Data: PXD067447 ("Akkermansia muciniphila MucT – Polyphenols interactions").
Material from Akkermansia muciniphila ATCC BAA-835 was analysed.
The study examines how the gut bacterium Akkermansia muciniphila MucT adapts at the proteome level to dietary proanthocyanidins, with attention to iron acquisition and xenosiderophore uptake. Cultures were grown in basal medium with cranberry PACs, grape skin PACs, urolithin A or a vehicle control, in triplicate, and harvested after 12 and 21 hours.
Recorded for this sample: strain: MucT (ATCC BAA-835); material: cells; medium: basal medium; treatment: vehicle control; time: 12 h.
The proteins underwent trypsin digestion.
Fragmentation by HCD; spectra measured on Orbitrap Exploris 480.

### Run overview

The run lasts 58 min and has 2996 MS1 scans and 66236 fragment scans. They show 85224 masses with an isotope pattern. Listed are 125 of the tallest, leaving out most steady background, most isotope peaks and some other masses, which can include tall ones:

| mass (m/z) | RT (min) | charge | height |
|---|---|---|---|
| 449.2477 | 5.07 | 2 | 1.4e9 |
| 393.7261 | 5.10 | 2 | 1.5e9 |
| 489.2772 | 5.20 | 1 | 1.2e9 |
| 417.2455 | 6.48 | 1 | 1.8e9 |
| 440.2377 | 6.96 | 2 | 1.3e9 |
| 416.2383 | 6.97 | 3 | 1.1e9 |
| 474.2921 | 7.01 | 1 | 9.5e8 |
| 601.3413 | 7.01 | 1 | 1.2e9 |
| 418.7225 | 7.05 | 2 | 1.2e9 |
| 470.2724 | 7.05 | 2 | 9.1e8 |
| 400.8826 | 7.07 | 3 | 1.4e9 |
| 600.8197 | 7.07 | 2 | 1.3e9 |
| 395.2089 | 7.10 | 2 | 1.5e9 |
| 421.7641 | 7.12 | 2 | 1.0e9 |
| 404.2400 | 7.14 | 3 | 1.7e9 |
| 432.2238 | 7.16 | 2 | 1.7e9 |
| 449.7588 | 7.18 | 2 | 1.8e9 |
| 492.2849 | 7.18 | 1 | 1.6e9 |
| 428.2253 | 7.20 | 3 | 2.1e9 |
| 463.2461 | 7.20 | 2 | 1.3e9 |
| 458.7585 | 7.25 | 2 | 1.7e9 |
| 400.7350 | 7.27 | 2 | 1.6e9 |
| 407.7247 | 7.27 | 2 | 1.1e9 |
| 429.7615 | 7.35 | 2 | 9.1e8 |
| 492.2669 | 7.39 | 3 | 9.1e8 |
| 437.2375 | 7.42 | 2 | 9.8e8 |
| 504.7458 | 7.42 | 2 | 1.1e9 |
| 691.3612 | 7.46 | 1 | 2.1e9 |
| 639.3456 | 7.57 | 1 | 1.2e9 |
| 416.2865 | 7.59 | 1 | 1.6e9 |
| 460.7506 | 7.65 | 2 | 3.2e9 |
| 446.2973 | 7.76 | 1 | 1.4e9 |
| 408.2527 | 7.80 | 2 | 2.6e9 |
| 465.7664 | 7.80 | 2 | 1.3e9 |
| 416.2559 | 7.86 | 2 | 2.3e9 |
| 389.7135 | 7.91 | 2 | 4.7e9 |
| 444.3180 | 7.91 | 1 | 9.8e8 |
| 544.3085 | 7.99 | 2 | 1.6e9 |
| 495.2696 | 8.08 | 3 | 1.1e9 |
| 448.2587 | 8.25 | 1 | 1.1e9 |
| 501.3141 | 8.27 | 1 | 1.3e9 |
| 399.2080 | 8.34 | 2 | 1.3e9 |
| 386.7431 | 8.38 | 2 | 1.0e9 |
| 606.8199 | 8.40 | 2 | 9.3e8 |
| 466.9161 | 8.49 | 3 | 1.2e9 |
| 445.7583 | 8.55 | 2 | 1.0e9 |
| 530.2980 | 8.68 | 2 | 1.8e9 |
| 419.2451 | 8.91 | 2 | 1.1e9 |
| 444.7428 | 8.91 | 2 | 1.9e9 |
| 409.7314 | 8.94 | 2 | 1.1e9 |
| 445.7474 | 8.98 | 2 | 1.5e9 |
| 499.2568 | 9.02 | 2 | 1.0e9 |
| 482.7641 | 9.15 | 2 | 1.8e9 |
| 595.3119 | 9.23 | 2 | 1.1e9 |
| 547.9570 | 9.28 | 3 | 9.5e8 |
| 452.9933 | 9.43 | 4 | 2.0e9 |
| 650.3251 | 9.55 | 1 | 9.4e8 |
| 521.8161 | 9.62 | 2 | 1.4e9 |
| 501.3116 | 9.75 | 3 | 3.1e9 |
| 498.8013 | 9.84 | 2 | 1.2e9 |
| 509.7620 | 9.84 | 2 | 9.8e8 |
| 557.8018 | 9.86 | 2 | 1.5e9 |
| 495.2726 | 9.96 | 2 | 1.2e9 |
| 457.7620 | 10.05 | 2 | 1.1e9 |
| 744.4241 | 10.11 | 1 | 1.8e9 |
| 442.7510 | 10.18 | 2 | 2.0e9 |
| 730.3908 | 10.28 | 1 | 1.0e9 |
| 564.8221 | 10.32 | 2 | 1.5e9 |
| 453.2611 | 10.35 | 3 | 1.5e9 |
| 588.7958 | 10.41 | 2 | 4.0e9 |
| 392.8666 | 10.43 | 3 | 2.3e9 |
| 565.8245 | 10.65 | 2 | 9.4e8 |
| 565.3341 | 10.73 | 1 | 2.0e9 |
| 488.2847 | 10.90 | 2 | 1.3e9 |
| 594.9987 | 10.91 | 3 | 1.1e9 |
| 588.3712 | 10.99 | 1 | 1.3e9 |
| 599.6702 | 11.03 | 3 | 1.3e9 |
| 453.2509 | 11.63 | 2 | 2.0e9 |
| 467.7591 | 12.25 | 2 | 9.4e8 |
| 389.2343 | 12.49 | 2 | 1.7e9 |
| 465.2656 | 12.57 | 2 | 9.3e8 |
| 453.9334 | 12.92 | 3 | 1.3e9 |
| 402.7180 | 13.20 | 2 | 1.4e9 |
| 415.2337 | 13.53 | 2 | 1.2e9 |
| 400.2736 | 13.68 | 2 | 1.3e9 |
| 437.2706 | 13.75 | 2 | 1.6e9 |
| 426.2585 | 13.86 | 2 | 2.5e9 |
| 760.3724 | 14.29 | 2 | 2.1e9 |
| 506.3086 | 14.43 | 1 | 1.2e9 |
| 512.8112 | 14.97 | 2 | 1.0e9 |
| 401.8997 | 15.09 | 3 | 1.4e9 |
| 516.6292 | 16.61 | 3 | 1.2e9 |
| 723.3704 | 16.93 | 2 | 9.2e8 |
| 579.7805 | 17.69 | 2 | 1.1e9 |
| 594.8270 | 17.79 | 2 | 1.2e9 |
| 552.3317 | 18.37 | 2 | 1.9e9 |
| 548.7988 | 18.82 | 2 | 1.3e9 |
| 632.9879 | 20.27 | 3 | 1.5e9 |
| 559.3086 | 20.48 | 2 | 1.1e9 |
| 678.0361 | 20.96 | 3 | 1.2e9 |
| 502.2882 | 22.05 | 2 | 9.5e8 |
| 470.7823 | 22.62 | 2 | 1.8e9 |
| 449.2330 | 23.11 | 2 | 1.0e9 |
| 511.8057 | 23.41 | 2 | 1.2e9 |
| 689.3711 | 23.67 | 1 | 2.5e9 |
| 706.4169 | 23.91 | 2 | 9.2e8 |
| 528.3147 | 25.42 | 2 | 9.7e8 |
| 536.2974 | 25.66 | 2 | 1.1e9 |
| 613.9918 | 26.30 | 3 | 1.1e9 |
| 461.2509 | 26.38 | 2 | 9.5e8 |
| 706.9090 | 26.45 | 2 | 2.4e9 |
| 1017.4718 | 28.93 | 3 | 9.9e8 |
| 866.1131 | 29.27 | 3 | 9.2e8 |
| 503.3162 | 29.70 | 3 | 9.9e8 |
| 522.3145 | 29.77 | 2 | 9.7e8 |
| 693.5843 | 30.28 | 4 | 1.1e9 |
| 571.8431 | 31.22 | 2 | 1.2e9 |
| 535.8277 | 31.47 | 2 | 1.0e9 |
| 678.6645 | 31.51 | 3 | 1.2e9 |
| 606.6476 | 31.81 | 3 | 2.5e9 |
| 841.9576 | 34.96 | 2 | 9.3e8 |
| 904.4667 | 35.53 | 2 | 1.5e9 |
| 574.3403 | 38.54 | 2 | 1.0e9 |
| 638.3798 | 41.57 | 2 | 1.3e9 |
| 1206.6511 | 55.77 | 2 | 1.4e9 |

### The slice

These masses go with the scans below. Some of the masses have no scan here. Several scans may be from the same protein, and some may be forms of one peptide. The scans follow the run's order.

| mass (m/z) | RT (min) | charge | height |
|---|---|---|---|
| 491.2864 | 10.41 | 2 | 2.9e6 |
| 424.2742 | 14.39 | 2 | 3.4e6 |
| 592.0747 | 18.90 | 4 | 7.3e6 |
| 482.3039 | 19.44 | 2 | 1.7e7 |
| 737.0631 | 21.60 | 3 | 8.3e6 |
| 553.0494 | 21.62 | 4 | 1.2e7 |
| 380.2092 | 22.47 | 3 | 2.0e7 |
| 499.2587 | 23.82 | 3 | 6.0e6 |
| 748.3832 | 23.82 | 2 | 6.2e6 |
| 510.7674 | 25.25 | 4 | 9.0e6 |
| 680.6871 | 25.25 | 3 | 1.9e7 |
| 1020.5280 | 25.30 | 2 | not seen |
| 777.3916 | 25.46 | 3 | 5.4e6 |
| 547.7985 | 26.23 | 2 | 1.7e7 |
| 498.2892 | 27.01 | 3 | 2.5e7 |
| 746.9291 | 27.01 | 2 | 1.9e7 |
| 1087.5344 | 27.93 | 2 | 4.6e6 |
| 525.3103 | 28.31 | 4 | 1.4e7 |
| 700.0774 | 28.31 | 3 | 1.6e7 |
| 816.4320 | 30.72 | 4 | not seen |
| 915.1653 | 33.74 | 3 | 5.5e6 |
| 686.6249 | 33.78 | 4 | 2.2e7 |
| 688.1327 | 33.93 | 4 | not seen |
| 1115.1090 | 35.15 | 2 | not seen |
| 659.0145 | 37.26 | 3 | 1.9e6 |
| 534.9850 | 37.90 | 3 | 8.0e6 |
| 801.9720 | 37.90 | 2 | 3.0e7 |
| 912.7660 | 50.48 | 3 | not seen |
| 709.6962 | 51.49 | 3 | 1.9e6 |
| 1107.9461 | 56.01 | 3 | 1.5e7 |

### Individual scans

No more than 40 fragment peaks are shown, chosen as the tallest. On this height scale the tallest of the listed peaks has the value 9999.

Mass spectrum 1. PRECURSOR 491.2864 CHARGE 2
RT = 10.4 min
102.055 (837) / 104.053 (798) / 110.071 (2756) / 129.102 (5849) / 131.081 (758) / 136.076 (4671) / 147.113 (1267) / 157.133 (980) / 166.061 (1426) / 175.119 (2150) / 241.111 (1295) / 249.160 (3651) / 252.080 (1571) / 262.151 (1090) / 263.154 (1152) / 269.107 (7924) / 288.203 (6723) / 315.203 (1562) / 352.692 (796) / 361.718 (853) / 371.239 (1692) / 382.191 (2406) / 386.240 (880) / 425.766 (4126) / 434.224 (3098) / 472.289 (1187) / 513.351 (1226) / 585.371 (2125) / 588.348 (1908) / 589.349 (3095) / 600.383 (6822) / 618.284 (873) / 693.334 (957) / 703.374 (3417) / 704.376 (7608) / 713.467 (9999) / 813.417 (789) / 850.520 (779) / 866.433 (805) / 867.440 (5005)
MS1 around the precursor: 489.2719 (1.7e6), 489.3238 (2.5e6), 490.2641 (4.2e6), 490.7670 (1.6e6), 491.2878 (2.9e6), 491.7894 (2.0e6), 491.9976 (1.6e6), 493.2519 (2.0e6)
Peaks accounted for: [(147.11, "y1 +K"), (513.35, "y4 +PLR"), (600.38, "y5 +S"), (713.47, "y6 +I"), (850.52, "y7 +H"), (425.77, "y7++"), (269.11, "b2 +MH"), (382.19, "b3 +I"), (129.10, "y1-H2O"), (241.11, "a2"), (104.05, "imm(M)"), (110.07, "imm(H)")]
Proposed peptides:
1) MHISPLRK [secure, 99%]
Protein: Uncharacterized protein (Amuc_0138, B2ULT8)

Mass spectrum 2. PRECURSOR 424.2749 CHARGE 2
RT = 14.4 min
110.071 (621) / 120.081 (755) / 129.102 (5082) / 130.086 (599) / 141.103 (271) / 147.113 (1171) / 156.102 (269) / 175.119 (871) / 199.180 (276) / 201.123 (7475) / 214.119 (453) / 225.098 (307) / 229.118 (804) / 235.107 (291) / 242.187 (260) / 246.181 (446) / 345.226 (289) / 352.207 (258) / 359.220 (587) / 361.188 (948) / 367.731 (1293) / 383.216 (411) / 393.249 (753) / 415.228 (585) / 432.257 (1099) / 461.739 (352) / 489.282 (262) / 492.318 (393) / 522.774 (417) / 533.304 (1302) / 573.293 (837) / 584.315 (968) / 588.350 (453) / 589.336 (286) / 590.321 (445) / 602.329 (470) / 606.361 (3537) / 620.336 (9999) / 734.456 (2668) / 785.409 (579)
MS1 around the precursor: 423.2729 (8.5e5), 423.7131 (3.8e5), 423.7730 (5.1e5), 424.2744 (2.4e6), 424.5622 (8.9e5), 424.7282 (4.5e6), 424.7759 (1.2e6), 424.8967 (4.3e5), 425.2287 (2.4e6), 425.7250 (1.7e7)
Peaks accounted for: [(147.11, "y1 +K"), (246.18, "y2 +V"), (393.25, "y3 +F"), (492.32, "y4 +V"), (606.36, "y5 +N"), (734.46, "y6 +K"), (367.73, "y6++"), (242.19, "b2 +IK"), (129.10, "y1-H2O"), (130.09, "y1-NH3"), (589.34, "y5-NH3"), (359.22, "y6-NH3++"), (361.19, "internal NVF"), (489.28, "internal KNVF"), (120.08, "imm(F)")]
Proposed peptides:
1) IKNVFVK [secure, 99%]
Protein: Phosphatidylserine decarboxylase-related (Amuc_1652, B2UM27)

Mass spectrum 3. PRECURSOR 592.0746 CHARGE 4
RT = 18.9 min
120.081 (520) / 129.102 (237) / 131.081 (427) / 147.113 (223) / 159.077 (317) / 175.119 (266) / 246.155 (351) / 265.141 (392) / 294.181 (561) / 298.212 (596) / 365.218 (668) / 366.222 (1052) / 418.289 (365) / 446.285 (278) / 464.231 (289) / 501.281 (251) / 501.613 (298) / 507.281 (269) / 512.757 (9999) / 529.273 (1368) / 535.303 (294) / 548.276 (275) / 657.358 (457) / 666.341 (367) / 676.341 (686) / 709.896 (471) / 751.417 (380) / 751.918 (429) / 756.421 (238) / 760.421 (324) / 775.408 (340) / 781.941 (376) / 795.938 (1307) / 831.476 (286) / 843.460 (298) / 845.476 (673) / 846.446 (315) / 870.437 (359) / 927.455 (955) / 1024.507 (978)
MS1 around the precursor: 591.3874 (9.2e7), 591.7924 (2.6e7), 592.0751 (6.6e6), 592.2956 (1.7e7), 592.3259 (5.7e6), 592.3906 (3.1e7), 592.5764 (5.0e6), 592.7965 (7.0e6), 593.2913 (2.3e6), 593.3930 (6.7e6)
Peaks accounted for: [(175.12, "y1 +R"), (246.16, "y2 +A"), (529.27, "y5 +PAD"), (265.14, "y5++"), (676.34, "y6 +F"), (775.41, "y7 +V"), (846.45, "y8 +A"), (709.90, "b14++"), (760.42, "b15++ +T"), (507.28, "b15+++"), (795.94, "b16++ +A"), (845.48, "b17++ +V"), (927.46, "y19-NH3++"), (751.42, "b15-H2O++"), (120.08, "imm(F)"), (751.92, "b15-H2O++ iso1")]
Proposed peptides:
1) RLKPGARPLAGGEDTAVFPADAR [probable, 90%]
Protein: Phosphatidylserine decarboxylase-related (Amuc_1652, B2UM27)
Further peaks fit a co-eluting peptide: SAPGGFMTMKR (2+), giving b2 159.08, y4 535.30, y5 666.34, y7 870.44, y9 1024.51

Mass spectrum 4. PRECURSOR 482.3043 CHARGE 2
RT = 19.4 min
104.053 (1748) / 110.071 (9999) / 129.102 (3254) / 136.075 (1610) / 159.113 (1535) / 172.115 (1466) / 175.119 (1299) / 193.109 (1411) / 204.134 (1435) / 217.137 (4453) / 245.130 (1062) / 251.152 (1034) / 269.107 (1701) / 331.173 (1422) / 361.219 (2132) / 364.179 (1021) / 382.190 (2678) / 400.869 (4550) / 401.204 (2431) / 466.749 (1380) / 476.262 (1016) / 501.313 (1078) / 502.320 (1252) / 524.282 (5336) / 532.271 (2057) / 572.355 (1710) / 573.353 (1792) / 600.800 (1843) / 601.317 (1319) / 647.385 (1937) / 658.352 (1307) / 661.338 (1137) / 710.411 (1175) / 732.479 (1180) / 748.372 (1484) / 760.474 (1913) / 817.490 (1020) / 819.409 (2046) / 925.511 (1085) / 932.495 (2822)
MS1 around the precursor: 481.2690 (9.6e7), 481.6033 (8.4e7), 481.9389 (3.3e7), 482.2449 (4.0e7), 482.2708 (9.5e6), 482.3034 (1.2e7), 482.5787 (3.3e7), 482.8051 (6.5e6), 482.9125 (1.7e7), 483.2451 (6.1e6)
Peaks accounted for: [(204.13, "y2 +GK"), (647.39, "b5"), (760.47, "b6 +L"), (817.49, "b7 +G"), (129.10, "y1-H2O"), (732.48, "a6"), (136.08, "imm(Y)")]
Proposed peptides:
1) LRTYLLGK [probable, 90%]
Protein: Phospholipid/glycerol acyltransferase (Amuc_0593, B2UPF3)
Further peaks fit a co-eluting peptide: MLHMLASHYVSR (3+), giving y1 175.12, b2 245.13, y3 361.22, b3 382.19, y4 524.28, y5 661.34, y6 748.37, y7 819.41, y8 932.50

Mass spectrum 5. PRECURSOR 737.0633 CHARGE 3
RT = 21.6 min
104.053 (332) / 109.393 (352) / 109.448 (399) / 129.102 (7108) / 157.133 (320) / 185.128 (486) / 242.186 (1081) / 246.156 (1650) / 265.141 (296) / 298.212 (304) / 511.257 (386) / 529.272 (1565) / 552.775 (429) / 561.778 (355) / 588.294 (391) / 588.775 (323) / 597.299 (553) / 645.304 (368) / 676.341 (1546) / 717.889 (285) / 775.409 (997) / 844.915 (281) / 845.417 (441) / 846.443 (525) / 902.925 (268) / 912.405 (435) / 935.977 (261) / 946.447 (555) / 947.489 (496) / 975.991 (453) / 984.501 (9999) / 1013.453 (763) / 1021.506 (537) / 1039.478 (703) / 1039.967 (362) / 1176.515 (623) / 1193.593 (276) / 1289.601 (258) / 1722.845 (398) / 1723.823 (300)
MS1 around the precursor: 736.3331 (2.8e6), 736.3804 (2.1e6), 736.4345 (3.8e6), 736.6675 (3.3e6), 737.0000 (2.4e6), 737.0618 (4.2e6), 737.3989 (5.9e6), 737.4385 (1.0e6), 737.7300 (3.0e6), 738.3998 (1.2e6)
Against scan 3, the neutral mass is about 156.10 Da lighter. The peaks in common include that scan's y2, y5, y5++, y6, y7 and y8. Shifted by that mass, divided by the ion's charge: scan 3's b16++ to 717.89 (b15++ here).
Peaks accounted for: [(246.16, "y2 +AR"), (529.27, "y5 +PAD"), (265.14, "y5++"), (676.34, "y6 +F"), (775.41, "y7 +V"), (846.44, "y8 +A"), (947.49, "y9 +T"), (935.98, "y19++"), (984.50, "y20++ +P"), (242.19, "b2 +LK"), (717.89, "b15++"), (511.26, "y5-H2O"), (975.99, "y20-NH3++"), (157.13, "internal LA-CO"), (185.13, "internal LA")]
Proposed peptides:
1) LKPGARPLAGGEDTAVFPADAR [probable, 90%]
Protein: Phosphatidylserine decarboxylase-related (Amuc_1652, B2UM27)

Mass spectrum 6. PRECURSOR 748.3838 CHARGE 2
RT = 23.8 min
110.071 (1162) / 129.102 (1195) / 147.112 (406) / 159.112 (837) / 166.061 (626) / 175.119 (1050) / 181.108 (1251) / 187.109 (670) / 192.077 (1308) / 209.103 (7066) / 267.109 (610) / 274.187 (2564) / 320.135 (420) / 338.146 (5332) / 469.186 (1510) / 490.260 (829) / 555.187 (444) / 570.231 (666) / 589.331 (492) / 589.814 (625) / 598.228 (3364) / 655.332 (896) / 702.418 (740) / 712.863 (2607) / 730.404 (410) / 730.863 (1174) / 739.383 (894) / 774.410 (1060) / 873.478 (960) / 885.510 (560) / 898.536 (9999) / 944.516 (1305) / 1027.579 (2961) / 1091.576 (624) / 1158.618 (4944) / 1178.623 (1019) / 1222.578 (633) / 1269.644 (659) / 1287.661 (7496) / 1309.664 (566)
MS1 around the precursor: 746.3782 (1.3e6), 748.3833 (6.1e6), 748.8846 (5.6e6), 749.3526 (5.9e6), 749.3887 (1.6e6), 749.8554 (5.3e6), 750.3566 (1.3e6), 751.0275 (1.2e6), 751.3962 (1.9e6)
Peaks accounted for: [(175.12, "y1 +R"), (274.19, "y2 +V"), (490.26, "y4 +SE"), (589.33, "y5 +V"), (702.42, "y6 +L"), (898.54, "y8 +PV"), (1027.58, "y9 +E"), (1158.62, "y10 +M"), (1287.66, "y11 +E"), (712.86, "y12++ +H"), (209.10, "b2 +AH"), (338.15, "b3 +E"), (469.19, "b4 +M"), (598.23, "b5 +E"), (1222.58, "b11"), (1269.64, "y11-H2O"), (320.14, "b3-H2O"), (181.11, "a2"), (570.23, "a5"), (739.38, "precursor-H2O++"), (159.11, "internal VS-CO"), (187.11, "internal VS"), (267.11, "internal HE"), (110.07, "imm(H)")]
Proposed peptides:
1) AHEMEPVLVSEVR [secure, 99%]
Protein: Phospholipid/glycerol acyltransferase (Amuc_0593, B2UPF3)

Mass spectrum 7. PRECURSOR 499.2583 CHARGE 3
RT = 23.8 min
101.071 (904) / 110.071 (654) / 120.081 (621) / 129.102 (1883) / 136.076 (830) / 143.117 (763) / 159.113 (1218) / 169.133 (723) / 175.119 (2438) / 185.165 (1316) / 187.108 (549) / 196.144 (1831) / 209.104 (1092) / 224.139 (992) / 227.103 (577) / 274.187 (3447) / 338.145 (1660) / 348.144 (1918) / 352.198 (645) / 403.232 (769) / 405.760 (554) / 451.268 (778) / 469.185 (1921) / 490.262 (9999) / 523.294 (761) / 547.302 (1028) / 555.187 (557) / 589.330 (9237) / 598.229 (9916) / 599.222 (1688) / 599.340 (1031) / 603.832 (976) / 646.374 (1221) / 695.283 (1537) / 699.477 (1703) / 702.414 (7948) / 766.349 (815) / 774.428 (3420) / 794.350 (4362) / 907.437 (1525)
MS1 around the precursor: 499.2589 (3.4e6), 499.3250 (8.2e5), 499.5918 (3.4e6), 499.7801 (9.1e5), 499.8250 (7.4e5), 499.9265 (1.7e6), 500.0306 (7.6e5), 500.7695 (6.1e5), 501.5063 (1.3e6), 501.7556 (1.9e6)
The same neutral mass as scan 6, at another charge and at about the same time. The peaks in common include scan 6's b3, b4, b5, y1, y2, y4, y5 and y6.
Peaks accounted for: [(175.12, "y1 +R"), (274.19, "y2 +V"), (403.23, "y3 +E"), (490.26, "y4 +S"), (589.33, "y5 +V"), (702.41, "y6 +L"), (209.10, "b2 +AH"), (338.15, "b3 +E"), (469.19, "b4 +M"), (598.23, "b5 +E"), (695.28, "b6 +P"), (348.14, "b6++"), (794.35, "b7 +V"), (907.44, "b8 +L"), (159.11, "internal VS-CO"), (187.11, "internal VS"), (227.10, "internal EP"), (110.07, "imm(H)")]
Proposed peptides:
1) AHEMEPVLVSEVR [secure, 99%]
Protein: Phospholipid/glycerol acyltransferase (Amuc_0593, B2UPF3)

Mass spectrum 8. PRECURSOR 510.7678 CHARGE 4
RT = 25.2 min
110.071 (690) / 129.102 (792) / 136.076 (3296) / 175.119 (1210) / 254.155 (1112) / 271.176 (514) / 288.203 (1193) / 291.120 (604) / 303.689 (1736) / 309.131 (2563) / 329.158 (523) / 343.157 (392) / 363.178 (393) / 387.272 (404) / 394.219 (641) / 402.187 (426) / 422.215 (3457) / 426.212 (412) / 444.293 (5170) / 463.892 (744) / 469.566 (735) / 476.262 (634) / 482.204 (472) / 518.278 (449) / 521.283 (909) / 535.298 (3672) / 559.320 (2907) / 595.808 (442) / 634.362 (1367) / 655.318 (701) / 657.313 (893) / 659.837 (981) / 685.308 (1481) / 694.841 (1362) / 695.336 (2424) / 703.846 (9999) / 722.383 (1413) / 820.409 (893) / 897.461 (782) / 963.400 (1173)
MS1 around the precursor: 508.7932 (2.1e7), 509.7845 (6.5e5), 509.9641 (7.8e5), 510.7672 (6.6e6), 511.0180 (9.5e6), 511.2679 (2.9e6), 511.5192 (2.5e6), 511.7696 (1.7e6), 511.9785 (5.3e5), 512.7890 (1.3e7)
Peaks accounted for: [(175.12, "y1 +R"), (288.20, "y2 +L"), (387.27, "y3 +V"), (444.29, "y4 +G"), (559.32, "y5 +D"), (722.38, "y6 +Y"), (655.32, "y11++"), (703.85, "y12++ +P"), (469.57, "y12+++"), (309.13, "b3 +GNH"), (422.22, "b4 +I"), (535.30, "b5 +I"), (634.36, "b6 +V"), (595.81, "b11++"), (659.84, "b12++ +Q"), (271.18, "y2-NH3"), (694.84, "y12-H2O++"), (695.34, "y12-NH3++"), (291.12, "b3-H2O"), (518.28, "b5-NH3"), (521.28, "b10-H2O++"), (394.22, "a4"), (329.16, "internal GRD"), (426.21, "internal PGRD"), (685.31, "internal PGRDMQ"), (110.07, "imm(H)"), (136.08, "imm(Y)")]
Proposed peptides:
1) GNHIIVPGRDMQYDGVLR [secure, 99%]
Protein: Uncharacterized protein (Amuc_0138, B2ULT8)

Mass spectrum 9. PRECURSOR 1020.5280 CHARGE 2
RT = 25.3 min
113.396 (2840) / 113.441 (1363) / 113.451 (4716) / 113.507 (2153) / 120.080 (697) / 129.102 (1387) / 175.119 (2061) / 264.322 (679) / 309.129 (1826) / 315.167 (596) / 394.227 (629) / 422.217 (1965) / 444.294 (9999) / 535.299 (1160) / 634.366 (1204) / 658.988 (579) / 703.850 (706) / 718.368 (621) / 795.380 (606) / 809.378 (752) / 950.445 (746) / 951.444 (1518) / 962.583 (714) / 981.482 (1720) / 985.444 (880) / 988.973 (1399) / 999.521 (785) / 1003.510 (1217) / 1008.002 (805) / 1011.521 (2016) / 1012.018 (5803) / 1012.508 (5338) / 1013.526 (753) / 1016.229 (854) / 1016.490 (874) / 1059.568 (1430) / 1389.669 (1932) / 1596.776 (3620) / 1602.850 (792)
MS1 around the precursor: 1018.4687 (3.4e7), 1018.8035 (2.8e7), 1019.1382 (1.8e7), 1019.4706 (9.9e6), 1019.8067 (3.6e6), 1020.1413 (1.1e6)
Same neutral mass as scan 8, in a different charge state and at about the same time. The peaks in common include that scan's b3, b4, b5, b6, y1, y4 and y12++.
Peaks accounted for: [(175.12, "y1 +R"), (444.29, "y4 +GVL"), (981.48, "y8"), (703.85, "y12++"), (309.13, "b3 +GNH"), (422.22, "b4 +I"), (535.30, "b5 +I"), (634.37, "b6 +V"), (1059.57, "b10"), (1596.78, "b14"), (1389.67, "y12-NH3"), (1011.52, "precursor-H2O++"), (1012.02, "precursor-NH3++")]
Proposed peptides:
1) GNHIIVPGRDMQYDGVLR [probable, 90%]
Protein: Uncharacterized protein (Amuc_0138, B2ULT8)

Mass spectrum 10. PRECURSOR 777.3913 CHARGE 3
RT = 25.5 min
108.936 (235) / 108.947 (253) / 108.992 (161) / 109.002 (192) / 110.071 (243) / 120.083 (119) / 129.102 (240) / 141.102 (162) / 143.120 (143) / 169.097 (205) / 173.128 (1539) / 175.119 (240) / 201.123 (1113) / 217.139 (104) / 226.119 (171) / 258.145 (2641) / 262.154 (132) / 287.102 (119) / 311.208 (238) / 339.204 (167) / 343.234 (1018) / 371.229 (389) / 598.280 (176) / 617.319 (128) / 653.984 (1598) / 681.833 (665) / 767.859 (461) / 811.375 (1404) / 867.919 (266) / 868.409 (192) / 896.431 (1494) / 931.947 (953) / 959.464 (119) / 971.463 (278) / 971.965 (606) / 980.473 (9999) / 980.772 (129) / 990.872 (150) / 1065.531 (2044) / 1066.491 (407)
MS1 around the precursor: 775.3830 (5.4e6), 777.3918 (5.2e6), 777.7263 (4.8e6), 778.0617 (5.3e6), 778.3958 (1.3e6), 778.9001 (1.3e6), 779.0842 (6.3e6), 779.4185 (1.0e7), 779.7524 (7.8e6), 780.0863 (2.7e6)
Peaks accounted for: [(175.12, "y1 +R"), (617.32, "y11++"), (681.83, "y12++ +E"), (767.86, "y14++ +GD"), (811.38, "y15++ +S"), (867.92, "y16++ +I"), (896.43, "y17++ +G"), (931.95, "y18++ +A"), (980.47, "y19++ +P"), (1065.53, "y21++ +GL"), (201.12, "b2 +TV"), (258.15, "b3 +G"), (371.23, "b4 +L"), (971.46, "y19-H2O++"), (971.97, "y19-NH3++"), (173.13, "a2"), (343.23, "a4"), (141.10, "internal PA-CO"), (169.10, "internal PA"), (226.12, "internal PAG"), (339.20, "internal GLPA")]
Proposed peptides:
1) TVGLPAGISGDEGEESTLQSARR [secure, 99%]
Protein: GDP-mannose pyrophosphatase (Amuc_0001, B2UL59)

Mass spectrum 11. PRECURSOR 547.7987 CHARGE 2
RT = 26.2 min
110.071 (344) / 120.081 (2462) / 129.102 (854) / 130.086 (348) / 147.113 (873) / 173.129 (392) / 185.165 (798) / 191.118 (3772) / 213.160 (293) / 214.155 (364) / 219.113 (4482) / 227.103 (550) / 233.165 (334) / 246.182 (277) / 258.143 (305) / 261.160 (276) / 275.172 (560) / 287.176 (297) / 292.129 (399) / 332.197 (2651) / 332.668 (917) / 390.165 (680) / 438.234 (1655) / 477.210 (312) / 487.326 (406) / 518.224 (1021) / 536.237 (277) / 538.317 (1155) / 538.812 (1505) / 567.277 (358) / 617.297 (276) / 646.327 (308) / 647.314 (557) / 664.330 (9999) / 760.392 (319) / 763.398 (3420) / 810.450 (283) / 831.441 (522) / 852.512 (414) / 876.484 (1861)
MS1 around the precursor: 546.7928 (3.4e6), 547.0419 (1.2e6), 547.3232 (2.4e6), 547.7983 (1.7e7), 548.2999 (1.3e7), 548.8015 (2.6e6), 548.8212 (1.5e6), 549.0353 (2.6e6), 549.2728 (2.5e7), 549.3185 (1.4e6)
Peaks accounted for: [(147.11, "y1 +K"), (275.17, "y2 +Q"), (438.23, "y3 +Y"), (567.28, "y4 +E"), (664.33, "y5 +P"), (332.67, "y5++"), (763.40, "y6 +V"), (876.48, "y7 +I"), (219.11, "b2 +AF"), (332.20, "b3 +I"), (129.10, "y1-H2O"), (130.09, "y1-NH3"), (258.14, "y2-NH3"), (191.12, "a2"), (185.17, "internal IV-CO"), (213.16, "internal IV"), (227.10, "internal PE"), (233.17, "internal FI-CO"), (261.16, "internal FI"), (292.13, "internal YQ"), (390.17, "internal PEY"), (518.22, "internal PEYQ"), (120.08, "imm(F)")]
Proposed peptides:
1) AFIVPEYQK [secure, 99%]
Protein: Phospholipid/glycerol acyltransferase (Amuc_0593, B2UPF3)

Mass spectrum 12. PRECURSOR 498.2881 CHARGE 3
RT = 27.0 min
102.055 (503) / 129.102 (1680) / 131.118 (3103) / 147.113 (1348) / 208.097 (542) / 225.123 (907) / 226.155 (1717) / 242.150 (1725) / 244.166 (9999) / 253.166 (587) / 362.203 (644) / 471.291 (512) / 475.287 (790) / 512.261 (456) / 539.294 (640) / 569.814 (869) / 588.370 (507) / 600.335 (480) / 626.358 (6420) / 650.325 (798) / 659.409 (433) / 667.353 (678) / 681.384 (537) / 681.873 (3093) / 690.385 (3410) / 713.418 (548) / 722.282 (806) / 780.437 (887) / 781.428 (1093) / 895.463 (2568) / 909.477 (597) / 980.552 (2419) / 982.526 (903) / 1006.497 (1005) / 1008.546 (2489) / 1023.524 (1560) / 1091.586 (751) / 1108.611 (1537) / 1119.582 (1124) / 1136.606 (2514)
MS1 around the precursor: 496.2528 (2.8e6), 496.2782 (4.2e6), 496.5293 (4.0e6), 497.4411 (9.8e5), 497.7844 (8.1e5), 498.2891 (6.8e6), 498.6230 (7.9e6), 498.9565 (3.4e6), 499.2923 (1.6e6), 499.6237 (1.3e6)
Peaks accounted for: [(147.11, "y1 +K"), (244.17, "y2 +P"), (471.29, "y4 +NI"), (600.34, "y5 +E"), (713.42, "y6 +L"), (982.53, "y9 +PGD"), (569.81, "y10++ +R"), (626.36, "y11++ +L"), (690.39, "y12++ +Q"), (242.15, "b2 +LQ"), (780.44, "b7"), (1136.61, "b10 +LEN"), (129.10, "y1-H2O"), (226.16, "y2-H2O"), (681.38, "y12-H2O++"), (681.87, "y12-NH3++"), (225.12, "b2-NH3"), (1119.58, "b10-NH3"), (1108.61, "a10"), (102.06, "imm(E)")]
Proposed peptides:
1) LQLRPGDLENIPK [secure, 99%]
Protein: Phospholipid/glycerol acyltransferase (Amuc_0593, B2UPF3)

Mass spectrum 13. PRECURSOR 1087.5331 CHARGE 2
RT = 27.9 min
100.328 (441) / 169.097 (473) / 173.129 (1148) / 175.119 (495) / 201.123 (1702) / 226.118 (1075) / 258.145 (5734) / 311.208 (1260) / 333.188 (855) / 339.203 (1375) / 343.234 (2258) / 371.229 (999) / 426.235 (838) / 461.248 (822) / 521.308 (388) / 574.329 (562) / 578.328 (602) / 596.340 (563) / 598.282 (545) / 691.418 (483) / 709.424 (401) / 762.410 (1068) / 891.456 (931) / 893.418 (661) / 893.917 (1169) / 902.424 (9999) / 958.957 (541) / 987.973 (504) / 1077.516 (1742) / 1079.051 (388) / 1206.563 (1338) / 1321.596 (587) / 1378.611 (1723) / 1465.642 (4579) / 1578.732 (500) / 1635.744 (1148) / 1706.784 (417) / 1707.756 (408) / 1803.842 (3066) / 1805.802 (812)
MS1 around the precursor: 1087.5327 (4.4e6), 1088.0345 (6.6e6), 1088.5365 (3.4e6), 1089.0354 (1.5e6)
Compared with scan 10, the neutral mass is about 156.10 Da lighter. Shared peaks include scan 10's b2, b3, b4 and y1. Moved by the same mass, divided by the ion's charge: scan 10's y19++ to 902.42 (y18++ here).
Peaks accounted for: [(175.12, "y1 +R"), (333.19, "y3 +SA"), (461.25, "y4 +Q"), (574.33, "y5 +L"), (762.41, "y7 +ST"), (891.46, "y8 +E"), (1077.52, "y10 +GE"), (1206.56, "y11 +E"), (1321.60, "y12 +D"), (1378.61, "y13 +G"), (1465.64, "y14 +S"), (1578.73, "y15 +I"), (1635.74, "y16 +G"), (1706.78, "y17 +A"), (1803.84, "y18 +P"), (902.42, "y18++"), (958.96, "y19++ +L"), (201.12, "b2 +TV"), (258.15, "b3 +G"), (371.23, "b4 +L"), (596.34, "b7 +PAG"), (709.42, "b8 +I"), (893.42, "y18-H2O++"), (893.92, "y18-NH3++"), (521.31, "b6-H2O"), (578.33, "b7-H2O"), (691.42, "b8-H2O"), (173.13, "a2"), (343.23, "a4"), (169.10, "internal PA"), (226.12, "internal PAG"), (339.20, "internal GLPA"), (426.24, "internal PAGIS")]
Proposed peptides:
1) TVGLPAGISGDEGEESTLQSAR [secure, 99%]
Protein: GDP-mannose pyrophosphatase (Amuc_0001, B2UL59)

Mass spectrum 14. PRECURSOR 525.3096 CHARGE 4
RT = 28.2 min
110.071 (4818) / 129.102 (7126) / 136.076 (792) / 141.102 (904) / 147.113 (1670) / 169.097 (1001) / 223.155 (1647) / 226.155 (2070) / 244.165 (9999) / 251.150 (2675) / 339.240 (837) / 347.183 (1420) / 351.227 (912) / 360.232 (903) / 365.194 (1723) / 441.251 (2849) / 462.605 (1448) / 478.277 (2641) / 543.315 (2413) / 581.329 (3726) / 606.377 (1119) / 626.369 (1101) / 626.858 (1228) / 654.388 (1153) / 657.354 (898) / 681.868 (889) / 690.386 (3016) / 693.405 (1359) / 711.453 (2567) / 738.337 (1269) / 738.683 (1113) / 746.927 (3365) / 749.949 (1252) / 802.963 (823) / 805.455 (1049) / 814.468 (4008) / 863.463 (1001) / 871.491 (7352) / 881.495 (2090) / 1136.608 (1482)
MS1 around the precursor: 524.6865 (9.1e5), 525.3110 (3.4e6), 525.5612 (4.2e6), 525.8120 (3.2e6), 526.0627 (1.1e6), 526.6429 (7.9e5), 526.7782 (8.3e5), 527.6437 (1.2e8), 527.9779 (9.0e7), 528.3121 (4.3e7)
Relative to scan 12, this peptide measures about 605.37 Da heavier. Recurring here: scan 12's y1, y2 and y12++.
Peaks accounted for: [(147.11, "y1 +K"), (244.17, "y2 +P"), (690.39, "y12++"), (746.93, "y13++ +L"), (654.39, "y17+++"), (251.15, "b2 +HL"), (365.19, "b3 +N"), (478.28, "b4 +L"), (606.38, "b5 +K"), (360.23, "b6++ +L"), (693.41, "b12++"), (462.61, "b12+++"), (749.95, "b13++ +L"), (814.47, "b14++ +E"), (543.32, "b14+++"), (871.49, "b15++ +N"), (581.33, "b15+++"), (129.10, "y1-H2O"), (226.16, "y2-H2O"), (339.24, "y3-H2O"), (681.87, "y12-NH3++"), (347.18, "b3-H2O"), (351.23, "b6-H2O++"), (805.46, "b14-H2O++"), (223.16, "a2"), (110.07, "imm(H)")]
Proposed peptides:
1) HLNLKLQLRPGDLENIPK [secure, 99%]
Protein: Phospholipid/glycerol acyltransferase (Amuc_0593, B2UPF3)

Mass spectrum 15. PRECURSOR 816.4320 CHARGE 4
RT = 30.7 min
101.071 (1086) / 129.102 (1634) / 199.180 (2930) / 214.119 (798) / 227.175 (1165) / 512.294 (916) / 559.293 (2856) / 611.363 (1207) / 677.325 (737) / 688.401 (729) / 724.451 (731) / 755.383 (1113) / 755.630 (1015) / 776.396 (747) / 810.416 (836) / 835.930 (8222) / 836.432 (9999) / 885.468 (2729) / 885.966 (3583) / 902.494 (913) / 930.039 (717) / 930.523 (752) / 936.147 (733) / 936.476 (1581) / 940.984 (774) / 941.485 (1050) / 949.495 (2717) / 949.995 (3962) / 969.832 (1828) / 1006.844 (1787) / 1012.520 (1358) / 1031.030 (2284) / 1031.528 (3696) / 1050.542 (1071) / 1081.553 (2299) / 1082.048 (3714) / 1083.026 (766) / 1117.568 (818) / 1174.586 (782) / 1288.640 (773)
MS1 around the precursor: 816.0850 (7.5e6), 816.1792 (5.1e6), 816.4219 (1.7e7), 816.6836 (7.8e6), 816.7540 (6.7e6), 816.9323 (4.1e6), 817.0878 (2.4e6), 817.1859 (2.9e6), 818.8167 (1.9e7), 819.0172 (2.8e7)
Peaks accounted for: [(512.29, "y4"), (611.36, "y5 +V"), (724.45, "y6 +I"), (930.04, "b17++"), (101.07, "imm(Q)")]
Proposed peptides:
1) THRIVVGKPIPFSQLGQYDSDEAIVSHLR [uncertain, 60%]
Protein: Phospholipid/glycerol acyltransferase (Amuc_0593, B2UPF3), if the peptide is right
Further peaks fit a co-eluting peptide: VGGATYQVPLEVDPARSESLAMR (3+), giving b3 214.12, b7 677.33, b8 776.40, y8 949.50

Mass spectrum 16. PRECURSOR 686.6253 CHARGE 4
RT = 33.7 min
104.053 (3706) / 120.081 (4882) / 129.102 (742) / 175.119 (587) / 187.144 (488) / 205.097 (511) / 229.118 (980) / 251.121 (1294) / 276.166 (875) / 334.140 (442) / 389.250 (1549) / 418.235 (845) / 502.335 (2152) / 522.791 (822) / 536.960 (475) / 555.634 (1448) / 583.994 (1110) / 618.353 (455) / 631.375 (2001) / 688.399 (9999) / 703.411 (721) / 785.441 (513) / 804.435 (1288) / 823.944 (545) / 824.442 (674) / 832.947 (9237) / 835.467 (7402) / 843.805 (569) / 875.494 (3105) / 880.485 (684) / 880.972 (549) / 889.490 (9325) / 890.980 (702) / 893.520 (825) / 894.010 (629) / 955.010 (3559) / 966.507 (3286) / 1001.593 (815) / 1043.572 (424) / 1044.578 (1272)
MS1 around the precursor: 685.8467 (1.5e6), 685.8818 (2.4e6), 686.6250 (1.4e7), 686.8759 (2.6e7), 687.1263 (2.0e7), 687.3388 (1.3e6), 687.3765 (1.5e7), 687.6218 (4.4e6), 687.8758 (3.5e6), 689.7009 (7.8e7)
Peaks accounted for: [(175.12, "y1 +R"), (276.17, "y2 +T"), (389.25, "y3 +L"), (502.34, "y4 +L"), (631.38, "y5 +E"), (688.40, "y6 +G"), (835.47, "y7 +F"), (418.24, "y7++"), (966.51, "y8 +M"), (1001.59, "b10"), (618.35, "b12++ +PH"), (703.41, "b14++ +GL"), (804.44, "b16++ +SD"), (832.95, "b17++ +G"), (555.63, "b17+++"), (889.49, "b18++ +I"), (955.01, "b19++ +M"), (823.94, "b17-H2O++"), (824.44, "b17-NH3++"), (880.49, "b18-H2O++"), (880.97, "b18-NH3++"), (205.10, "internal FG"), (334.14, "internal FGE"), (104.05, "imm(M)"), (120.08, "imm(F)")]
Proposed peptides:
1) KGPVVVVANHPHGLSDGIMFGELLTR [secure, 99%]
Protein: Phospholipid/glycerol acyltransferase (Amuc_0593, B2UPF3)

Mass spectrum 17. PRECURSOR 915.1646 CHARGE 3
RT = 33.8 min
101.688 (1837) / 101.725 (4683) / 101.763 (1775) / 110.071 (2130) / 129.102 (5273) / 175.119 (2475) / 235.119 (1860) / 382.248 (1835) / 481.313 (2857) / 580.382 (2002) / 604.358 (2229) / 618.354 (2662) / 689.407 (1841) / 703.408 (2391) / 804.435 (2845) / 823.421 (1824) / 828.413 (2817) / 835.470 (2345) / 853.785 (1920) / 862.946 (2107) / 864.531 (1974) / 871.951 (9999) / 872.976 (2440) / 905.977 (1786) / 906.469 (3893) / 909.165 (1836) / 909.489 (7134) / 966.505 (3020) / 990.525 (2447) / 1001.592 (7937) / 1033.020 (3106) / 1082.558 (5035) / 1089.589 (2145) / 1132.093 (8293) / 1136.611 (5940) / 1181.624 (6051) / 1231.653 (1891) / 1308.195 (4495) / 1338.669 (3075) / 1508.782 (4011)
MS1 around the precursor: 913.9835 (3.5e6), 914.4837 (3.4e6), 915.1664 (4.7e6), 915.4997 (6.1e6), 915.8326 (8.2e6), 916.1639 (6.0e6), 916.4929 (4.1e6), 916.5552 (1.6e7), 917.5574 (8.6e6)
The same neutral mass as scan 16, at another charge and at about the same time. The peaks in common include scan 16's b10, b12++, b14++, b16++, y1, y7 and y8.
Peaks accounted for: [(175.12, "y1 +R"), (835.47, "y7"), (966.51, "y8 +M"), (1136.61, "y10 +GI"), (1338.67, "y12 +SD"), (1508.78, "y14 +GL"), (823.42, "y15++ +H"), (871.95, "y16++ +P"), (1033.02, "y19++ +ANH"), (1082.56, "y20++ +V"), (1132.09, "y21++ +V"), (1181.62, "y22++ +V"), (1308.20, "y25++ +GPV"), (382.25, "b4"), (481.31, "b5 +V"), (580.38, "b6 +V"), (864.53, "b9 +VAN"), (1001.59, "b10 +H"), (618.35, "b12++ +PH"), (703.41, "b14++ +GL"), (804.44, "b16++ +SD"), (862.95, "y16-H2O++"), (909.17, "precursor-H2O+++"), (909.49, "precursor-NH3+++"), (235.12, "internal HP"), (110.07, "imm(H)")]
Proposed peptides:
1) KGPVVVVANHPHGLSDGIMFGELLTR [secure, 99%]
Protein: Phospholipid/glycerol acyltransferase (Amuc_0593, B2UPF3)

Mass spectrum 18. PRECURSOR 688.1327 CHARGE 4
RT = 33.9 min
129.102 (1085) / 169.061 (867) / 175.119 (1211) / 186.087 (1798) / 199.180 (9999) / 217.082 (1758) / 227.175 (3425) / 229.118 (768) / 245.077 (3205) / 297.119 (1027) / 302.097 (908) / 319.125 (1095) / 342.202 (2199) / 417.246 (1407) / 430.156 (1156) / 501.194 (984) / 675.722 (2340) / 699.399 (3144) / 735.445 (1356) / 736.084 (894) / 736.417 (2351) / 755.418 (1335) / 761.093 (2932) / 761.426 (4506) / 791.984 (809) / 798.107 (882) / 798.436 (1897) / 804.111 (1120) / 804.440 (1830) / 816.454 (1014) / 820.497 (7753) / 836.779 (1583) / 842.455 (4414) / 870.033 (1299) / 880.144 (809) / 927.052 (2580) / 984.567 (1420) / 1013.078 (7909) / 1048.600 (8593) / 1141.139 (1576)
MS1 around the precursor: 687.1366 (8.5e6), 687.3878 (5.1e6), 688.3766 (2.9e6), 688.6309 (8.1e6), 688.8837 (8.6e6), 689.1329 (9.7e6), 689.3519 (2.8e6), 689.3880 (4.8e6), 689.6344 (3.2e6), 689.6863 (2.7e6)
Peaks accounted for: [(175.12, "y1 +R"), (417.25, "y3 +LE"), (229.12, "b2 +DI"), (342.20, "b3 +L")]
Proposed peptides:
1) DILDENTRLPALVAASAEK[+42.0106]LLGLER [outside chance, 25%]
Protein: Phospholipid/glycerol acyltransferase (Amuc_0593, B2UPF3), if the peptide is right

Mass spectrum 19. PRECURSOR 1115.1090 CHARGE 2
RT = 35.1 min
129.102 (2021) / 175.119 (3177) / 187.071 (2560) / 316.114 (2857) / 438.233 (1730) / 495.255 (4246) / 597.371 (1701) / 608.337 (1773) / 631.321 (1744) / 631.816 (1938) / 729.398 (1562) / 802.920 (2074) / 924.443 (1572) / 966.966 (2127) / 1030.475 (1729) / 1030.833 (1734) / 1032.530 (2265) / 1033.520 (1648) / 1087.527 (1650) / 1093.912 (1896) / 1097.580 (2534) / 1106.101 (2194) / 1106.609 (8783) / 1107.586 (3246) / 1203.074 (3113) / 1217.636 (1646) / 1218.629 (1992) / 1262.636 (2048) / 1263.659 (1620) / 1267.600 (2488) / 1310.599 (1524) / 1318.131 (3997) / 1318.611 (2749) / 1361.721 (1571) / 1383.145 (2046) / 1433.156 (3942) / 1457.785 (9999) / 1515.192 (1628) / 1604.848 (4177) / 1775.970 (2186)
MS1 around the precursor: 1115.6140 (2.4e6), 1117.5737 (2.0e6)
Peaks accounted for: [(175.12, "y1 +R"), (1457.79, "y14"), (729.40, "y14++"), (1604.85, "y15 +F"), (802.92, "y15++"), (438.23, "b5-NH3"), (495.26, "b6-NH3"), (608.34, "b7-NH3"), (1106.10, "precursor-H2O++"), (1106.61, "precursor-NH3++")]
Proposed peptides:
1) QGGVLGIFPAGTVSSFSLAHKR [uncertain, 60%]
Protein: Phospholipid/glycerol acyltransferase (Amuc_0593, B2UPF3), if the peptide is right

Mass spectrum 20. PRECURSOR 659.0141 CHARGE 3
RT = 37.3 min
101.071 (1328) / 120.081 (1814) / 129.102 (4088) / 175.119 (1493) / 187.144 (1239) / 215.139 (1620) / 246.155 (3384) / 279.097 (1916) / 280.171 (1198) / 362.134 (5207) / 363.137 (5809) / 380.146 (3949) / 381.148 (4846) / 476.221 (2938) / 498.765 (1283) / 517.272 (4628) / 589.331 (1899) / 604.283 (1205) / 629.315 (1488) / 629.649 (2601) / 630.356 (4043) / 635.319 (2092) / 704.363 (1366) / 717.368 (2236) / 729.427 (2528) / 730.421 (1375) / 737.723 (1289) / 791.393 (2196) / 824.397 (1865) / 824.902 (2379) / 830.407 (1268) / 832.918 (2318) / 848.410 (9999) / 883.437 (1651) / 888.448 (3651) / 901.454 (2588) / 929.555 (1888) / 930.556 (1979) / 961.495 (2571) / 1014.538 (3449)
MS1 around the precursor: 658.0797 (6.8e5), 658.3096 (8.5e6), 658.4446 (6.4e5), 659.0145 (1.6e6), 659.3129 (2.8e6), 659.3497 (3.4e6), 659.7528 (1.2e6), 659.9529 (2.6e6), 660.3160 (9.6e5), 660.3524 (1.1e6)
Peaks accounted for: [(175.12, "y1 +R"), (589.33, "y5"), (704.36, "y6 +D"), (791.39, "y7 +S"), (848.41, "y8 +G"), (961.50, "y9 +L"), (604.28, "b5"), (717.37, "b6 +L"), (901.45, "b8 +PS"), (1014.54, "b9 +L"), (830.41, "y8-H2O"), (883.44, "b8-H2O"), (498.77, "b9-H2O++"), (101.07, "imm(Q)"), (120.08, "imm(F)")]
Proposed peptides:
1) GQRFDLPSLLGSDTLAER [secure, 99%]
Protein: Phosphatidylserine decarboxylase-related (Amuc_1652, B2UM27)

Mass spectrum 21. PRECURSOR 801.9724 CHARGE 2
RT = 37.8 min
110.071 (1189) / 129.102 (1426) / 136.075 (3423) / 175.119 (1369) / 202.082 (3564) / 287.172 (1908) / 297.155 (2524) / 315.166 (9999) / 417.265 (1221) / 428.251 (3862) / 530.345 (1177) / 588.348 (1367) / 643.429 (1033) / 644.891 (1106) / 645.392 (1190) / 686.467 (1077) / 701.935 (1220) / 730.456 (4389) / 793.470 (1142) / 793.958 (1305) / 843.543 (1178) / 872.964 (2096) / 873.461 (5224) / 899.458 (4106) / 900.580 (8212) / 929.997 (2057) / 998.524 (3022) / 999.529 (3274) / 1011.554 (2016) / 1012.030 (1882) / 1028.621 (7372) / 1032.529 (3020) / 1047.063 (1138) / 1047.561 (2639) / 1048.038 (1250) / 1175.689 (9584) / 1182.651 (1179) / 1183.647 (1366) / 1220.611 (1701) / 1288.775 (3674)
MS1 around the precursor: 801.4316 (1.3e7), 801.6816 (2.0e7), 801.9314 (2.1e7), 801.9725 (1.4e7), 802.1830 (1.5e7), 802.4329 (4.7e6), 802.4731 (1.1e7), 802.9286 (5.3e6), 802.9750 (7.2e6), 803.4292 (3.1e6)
Peaks accounted for: [(530.35, "y4"), (643.43, "y5 +L"), (730.46, "y6 +S"), (843.54, "y7 +I"), (1028.62, "y9 +QG"), (1175.69, "y10 +F"), (588.35, "y10++"), (1288.78, "y11 +L"), (644.89, "y11++"), (202.08, "b2 +NS"), (315.17, "b3 +L"), (428.25, "b4 +L"), (129.10, "y1-H2O"), (297.16, "b3-H2O"), (287.17, "a3"), (645.39, "y11++ iso1")]
Proposed peptides:
1) NSLLFQGISLINRK [secure, 99%]
Protein: Phospholipid/glycerol acyltransferase (Amuc_0593, B2UPF3)

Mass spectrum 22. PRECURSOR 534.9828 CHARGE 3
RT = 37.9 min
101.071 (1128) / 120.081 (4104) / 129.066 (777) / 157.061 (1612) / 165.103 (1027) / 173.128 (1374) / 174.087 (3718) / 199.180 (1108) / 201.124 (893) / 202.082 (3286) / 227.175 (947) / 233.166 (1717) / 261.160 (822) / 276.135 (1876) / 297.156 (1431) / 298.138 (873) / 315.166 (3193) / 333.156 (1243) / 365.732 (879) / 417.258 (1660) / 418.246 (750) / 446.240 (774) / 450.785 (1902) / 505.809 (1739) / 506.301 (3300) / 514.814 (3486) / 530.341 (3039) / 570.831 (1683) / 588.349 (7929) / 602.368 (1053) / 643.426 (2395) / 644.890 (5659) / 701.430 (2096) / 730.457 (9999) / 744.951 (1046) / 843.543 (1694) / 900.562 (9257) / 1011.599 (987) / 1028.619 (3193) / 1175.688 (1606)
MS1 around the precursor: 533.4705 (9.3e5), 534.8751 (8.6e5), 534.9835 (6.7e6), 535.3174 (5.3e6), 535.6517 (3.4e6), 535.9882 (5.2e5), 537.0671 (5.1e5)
The same neutral mass as scan 21, at another charge and at about the same time. Shared peaks include that scan's y4, y5, y6, y7, y9, y10, y10++ and y11++.
Peaks accounted for: [(417.26, "y3 +NRK"), (530.34, "y4 +I"), (643.43, "y5 +L"), (730.46, "y6 +S"), (365.73, "y6++"), (843.54, "y7 +I"), (900.56, "y8 +G"), (450.79, "y8++"), (1028.62, "y9 +Q"), (514.81, "y9++"), (1175.69, "y10 +F"), (588.35, "y10++"), (644.89, "y11++ +L"), (701.43, "y12++ +L"), (744.95, "y13++ +S"), (202.08, "b2 +NS"), (315.17, "b3 +L"), (1011.60, "y9-NH3"), (505.81, "y9-H2O++"), (506.30, "y9-NH3++"), (297.16, "b3-H2O"), (298.14, "b3-NH3"), (174.09, "a2"), (173.13, "internal SL-CO"), (199.18, "internal LL-CO"), (201.12, "internal SL"), (227.18, "internal LL"), (233.17, "internal LF-CO"), (261.16, "internal LF"), (276.14, "internal FQ"), (333.16, "internal FQG"), (446.24, "internal LFQG"), (101.07, "imm(Q)"), (120.08, "imm(F)")]
Proposed peptides:
1) NSLLFQGISLINRK [secure, 99%]
Protein: Phospholipid/glycerol acyltransferase (Amuc_0593, B2UPF3)

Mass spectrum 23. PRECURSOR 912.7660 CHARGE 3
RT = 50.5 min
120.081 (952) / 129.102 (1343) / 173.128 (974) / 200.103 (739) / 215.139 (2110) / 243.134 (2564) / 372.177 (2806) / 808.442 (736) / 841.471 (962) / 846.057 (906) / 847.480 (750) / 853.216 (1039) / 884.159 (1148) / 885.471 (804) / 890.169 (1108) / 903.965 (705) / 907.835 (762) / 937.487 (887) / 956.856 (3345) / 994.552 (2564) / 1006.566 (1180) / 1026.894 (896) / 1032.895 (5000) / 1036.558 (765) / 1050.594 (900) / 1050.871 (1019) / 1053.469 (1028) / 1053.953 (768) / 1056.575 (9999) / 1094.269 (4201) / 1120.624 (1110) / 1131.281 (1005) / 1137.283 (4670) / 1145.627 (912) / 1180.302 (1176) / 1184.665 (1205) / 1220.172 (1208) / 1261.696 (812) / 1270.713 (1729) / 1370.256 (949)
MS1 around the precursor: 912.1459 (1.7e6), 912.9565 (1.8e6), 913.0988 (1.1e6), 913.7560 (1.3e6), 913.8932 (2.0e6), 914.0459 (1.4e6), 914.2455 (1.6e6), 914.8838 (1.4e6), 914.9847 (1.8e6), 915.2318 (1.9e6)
Peaks accounted for: [(937.49, "y8"), (173.13, "a2"), (120.08, "imm(F)")]
Proposed peptides:
1) SIPSFVEEYGINMEDSLKGMGEFR selected as M+1 [uncertain, 45%]
Protein: Phosphatidylserine decarboxylase-related (Amuc_1652, B2UM27), if the peptide is right

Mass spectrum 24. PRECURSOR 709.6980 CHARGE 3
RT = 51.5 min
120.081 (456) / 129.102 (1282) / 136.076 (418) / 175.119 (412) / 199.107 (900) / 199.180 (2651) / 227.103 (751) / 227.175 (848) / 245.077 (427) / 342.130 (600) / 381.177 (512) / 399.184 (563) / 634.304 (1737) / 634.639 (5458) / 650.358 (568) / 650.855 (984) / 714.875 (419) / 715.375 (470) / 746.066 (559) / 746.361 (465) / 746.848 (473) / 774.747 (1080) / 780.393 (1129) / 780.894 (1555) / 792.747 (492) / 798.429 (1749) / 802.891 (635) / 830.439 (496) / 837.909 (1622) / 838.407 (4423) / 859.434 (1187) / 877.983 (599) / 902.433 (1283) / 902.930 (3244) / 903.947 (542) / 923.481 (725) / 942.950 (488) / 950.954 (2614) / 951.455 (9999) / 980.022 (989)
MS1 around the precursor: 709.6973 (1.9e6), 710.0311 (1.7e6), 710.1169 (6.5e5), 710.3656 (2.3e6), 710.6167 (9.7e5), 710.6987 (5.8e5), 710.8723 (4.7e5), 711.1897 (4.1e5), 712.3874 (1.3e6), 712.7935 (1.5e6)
Peaks accounted for: [(175.12, "y1 +R"), (650.36, "y10++"), (714.88, "y11++ +E"), (780.39, "y12++ +M"), (837.91, "y13++ +D"), (902.43, "y14++ +E"), (950.95, "y15++ +P"), (634.30, "y15+++"), (227.18, "b2 +II"), (199.18, "a2"), (342.13, "internal PED"), (120.08, "imm(F)"), (715.38, "y11++ iso1"), (780.89, "y12++ iso1")]
Proposed peptides:
1) IIPEDMESFQRFLAQFR [probable, 90%]
Protein: Uncharacterized protein (Amuc_0138, B2ULT8)

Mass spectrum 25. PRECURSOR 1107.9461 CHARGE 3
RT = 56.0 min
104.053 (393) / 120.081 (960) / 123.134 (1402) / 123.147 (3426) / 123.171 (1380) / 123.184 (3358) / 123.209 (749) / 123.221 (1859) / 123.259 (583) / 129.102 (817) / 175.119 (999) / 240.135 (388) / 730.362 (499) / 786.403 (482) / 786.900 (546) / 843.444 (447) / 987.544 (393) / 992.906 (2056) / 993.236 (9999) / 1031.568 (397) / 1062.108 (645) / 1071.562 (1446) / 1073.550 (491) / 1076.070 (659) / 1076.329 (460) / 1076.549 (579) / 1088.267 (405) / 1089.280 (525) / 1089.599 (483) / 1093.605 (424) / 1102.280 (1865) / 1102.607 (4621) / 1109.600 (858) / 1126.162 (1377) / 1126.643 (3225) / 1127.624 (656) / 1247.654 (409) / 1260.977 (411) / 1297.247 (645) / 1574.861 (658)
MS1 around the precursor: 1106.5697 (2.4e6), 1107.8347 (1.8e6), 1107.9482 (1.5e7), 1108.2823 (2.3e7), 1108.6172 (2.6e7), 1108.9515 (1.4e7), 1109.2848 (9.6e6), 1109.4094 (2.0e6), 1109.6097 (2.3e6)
Peaks accounted for: [(175.12, "y1 +R"), (1126.16, "y21++"), (992.91, "y27+++"), (730.36, "b6"), (843.44, "b7 +I"), (1071.56, "b9 +LD"), (786.40, "b13++"), (1247.65, "b23++"), (1102.28, "precursor-NH3+++"), (104.05, "imm(M)"), (786.90, "b13++ iso1"), (1102.61, "precursor-NH3+++ iso1")]
Proposed peptides:
1) MVDIRDILDENTRLPALVAASAEKLLGLER [uncertain, 60%]
Protein: Phospholipid/glycerol acyltransferase (Amuc_0593, B2UPF3), if the peptide is right

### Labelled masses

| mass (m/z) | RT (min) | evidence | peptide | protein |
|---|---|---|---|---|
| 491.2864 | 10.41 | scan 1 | MHISPLRK | Uncharacterized protein (B2ULT8) |
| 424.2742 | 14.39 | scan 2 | IKNVFVK | Phosphatidylserine decarboxylase-related (B2UM27) |
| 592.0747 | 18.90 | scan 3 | RLKPGARPLAGGEDTAVFPADAR | Phosphatidylserine decarboxylase-related (B2UM27) |
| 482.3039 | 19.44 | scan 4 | LRTYLLGK | Phospholipid/glycerol acyltransferase (B2UPF3) |
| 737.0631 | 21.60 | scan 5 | LKPGARPLAGGEDTAVFPADAR | Phosphatidylserine decarboxylase-related (B2UM27) |
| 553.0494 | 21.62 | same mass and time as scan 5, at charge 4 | LKPGARPLAGGEDTAVFPADAR | Phosphatidylserine decarboxylase-related (B2UM27) |
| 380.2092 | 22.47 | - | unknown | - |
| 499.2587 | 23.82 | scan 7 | AHEMEPVLVSEVR | Phospholipid/glycerol acyltransferase (B2UPF3) |
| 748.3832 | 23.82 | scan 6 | AHEMEPVLVSEVR | Phospholipid/glycerol acyltransferase (B2UPF3) |
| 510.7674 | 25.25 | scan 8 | GNHIIVPGRDMQYDGVLR | Uncharacterized protein (B2ULT8) |
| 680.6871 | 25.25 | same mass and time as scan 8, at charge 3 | GNHIIVPGRDMQYDGVLR | Uncharacterized protein (B2ULT8) |
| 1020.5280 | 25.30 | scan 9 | GNHIIVPGRDMQYDGVLR | Uncharacterized protein (B2ULT8) |
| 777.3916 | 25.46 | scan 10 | TVGLPAGISGDEGEESTLQSARR | GDP-mannose pyrophosphatase (B2UL59) |
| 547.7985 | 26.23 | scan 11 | AFIVPEYQK | Phospholipid/glycerol acyltransferase (B2UPF3) |
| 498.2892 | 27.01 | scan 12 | LQLRPGDLENIPK | Phospholipid/glycerol acyltransferase (B2UPF3) |
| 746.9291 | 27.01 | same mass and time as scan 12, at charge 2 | LQLRPGDLENIPK | Phospholipid/glycerol acyltransferase (B2UPF3) |
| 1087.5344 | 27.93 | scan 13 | TVGLPAGISGDEGEESTLQSAR | GDP-mannose pyrophosphatase (B2UL59) |
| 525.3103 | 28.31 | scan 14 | HLNLKLQLRPGDLENIPK | Phospholipid/glycerol acyltransferase (B2UPF3) |
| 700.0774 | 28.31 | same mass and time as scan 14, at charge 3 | HLNLKLQLRPGDLENIPK | Phospholipid/glycerol acyltransferase (B2UPF3) |
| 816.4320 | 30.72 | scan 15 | THRIVVGKPIPFSQLGQYDSDEAIVSHLR (uncertain) | Phospholipid/glycerol acyltransferase (B2UPF3), if the peptide is right |
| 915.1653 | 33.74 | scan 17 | KGPVVVVANHPHGLSDGIMFGELLTR | Phospholipid/glycerol acyltransferase (B2UPF3) |
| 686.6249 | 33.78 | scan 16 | KGPVVVVANHPHGLSDGIMFGELLTR | Phospholipid/glycerol acyltransferase (B2UPF3) |
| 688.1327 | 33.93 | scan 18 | DILDENTRLPALVAASAEK[+42.0106]LLGLER (only a guess) | Phospholipid/glycerol acyltransferase (B2UPF3), if the peptide is right |
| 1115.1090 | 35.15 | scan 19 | QGGVLGIFPAGTVSSFSLAHKR (uncertain) | Phospholipid/glycerol acyltransferase (B2UPF3), if the peptide is right |
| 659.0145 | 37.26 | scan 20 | GQRFDLPSLLGSDTLAER | Phosphatidylserine decarboxylase-related (B2UM27) |
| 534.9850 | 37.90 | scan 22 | NSLLFQGISLINRK | Phospholipid/glycerol acyltransferase (B2UPF3) |
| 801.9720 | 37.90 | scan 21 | NSLLFQGISLINRK | Phospholipid/glycerol acyltransferase (B2UPF3) |
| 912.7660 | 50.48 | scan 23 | SIPSFVEEYGINMEDSLKGMGEFR selected as M+1 (only a guess) | Phosphatidylserine decarboxylase-related (B2UM27), if the peptide is right |
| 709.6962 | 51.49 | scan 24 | IIPEDMESFQRFLAQFR | Uncharacterized protein (B2ULT8) |
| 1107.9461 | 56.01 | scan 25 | MVDIRDILDENTRLPALVAASAEKLLGLER (uncertain) | Phospholipid/glycerol acyltransferase (B2UPF3), if the peptide is right |

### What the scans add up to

- Scans 1, 8, 9 and 24: 3 peptides of Uncharacterized protein (Amuc_0138, B2ULT8). These scans cover residues 1-8, 69-85 and 97-114 of its 118 residues.
- Scans 2, 3, 5 and 20: 4 peptides of Phosphatidylserine decarboxylase-related (Amuc_1652, B2UM27). These scans cover residues 95-117 and 127-151 of its 298 residues. Scan 23 may belong here too.
- Scans 4, 6, 7, 11, 12, 14, 16, 17, 21 and 22: 7 peptides of Phospholipid/glycerol acyltransferase (Amuc_0593, B2UPF3). These scans cover residues 65-108, 210-223, 269-276, 432-440 and 489-501 of its 613 residues. Scans 15, 18, 19 and 25 may belong here too.
- Scans 10 and 13: 2 peptides of GDP-mannose pyrophosphatase (Amuc_0001, B2UL59). These scans cover residues 65-87 of its 186 residues.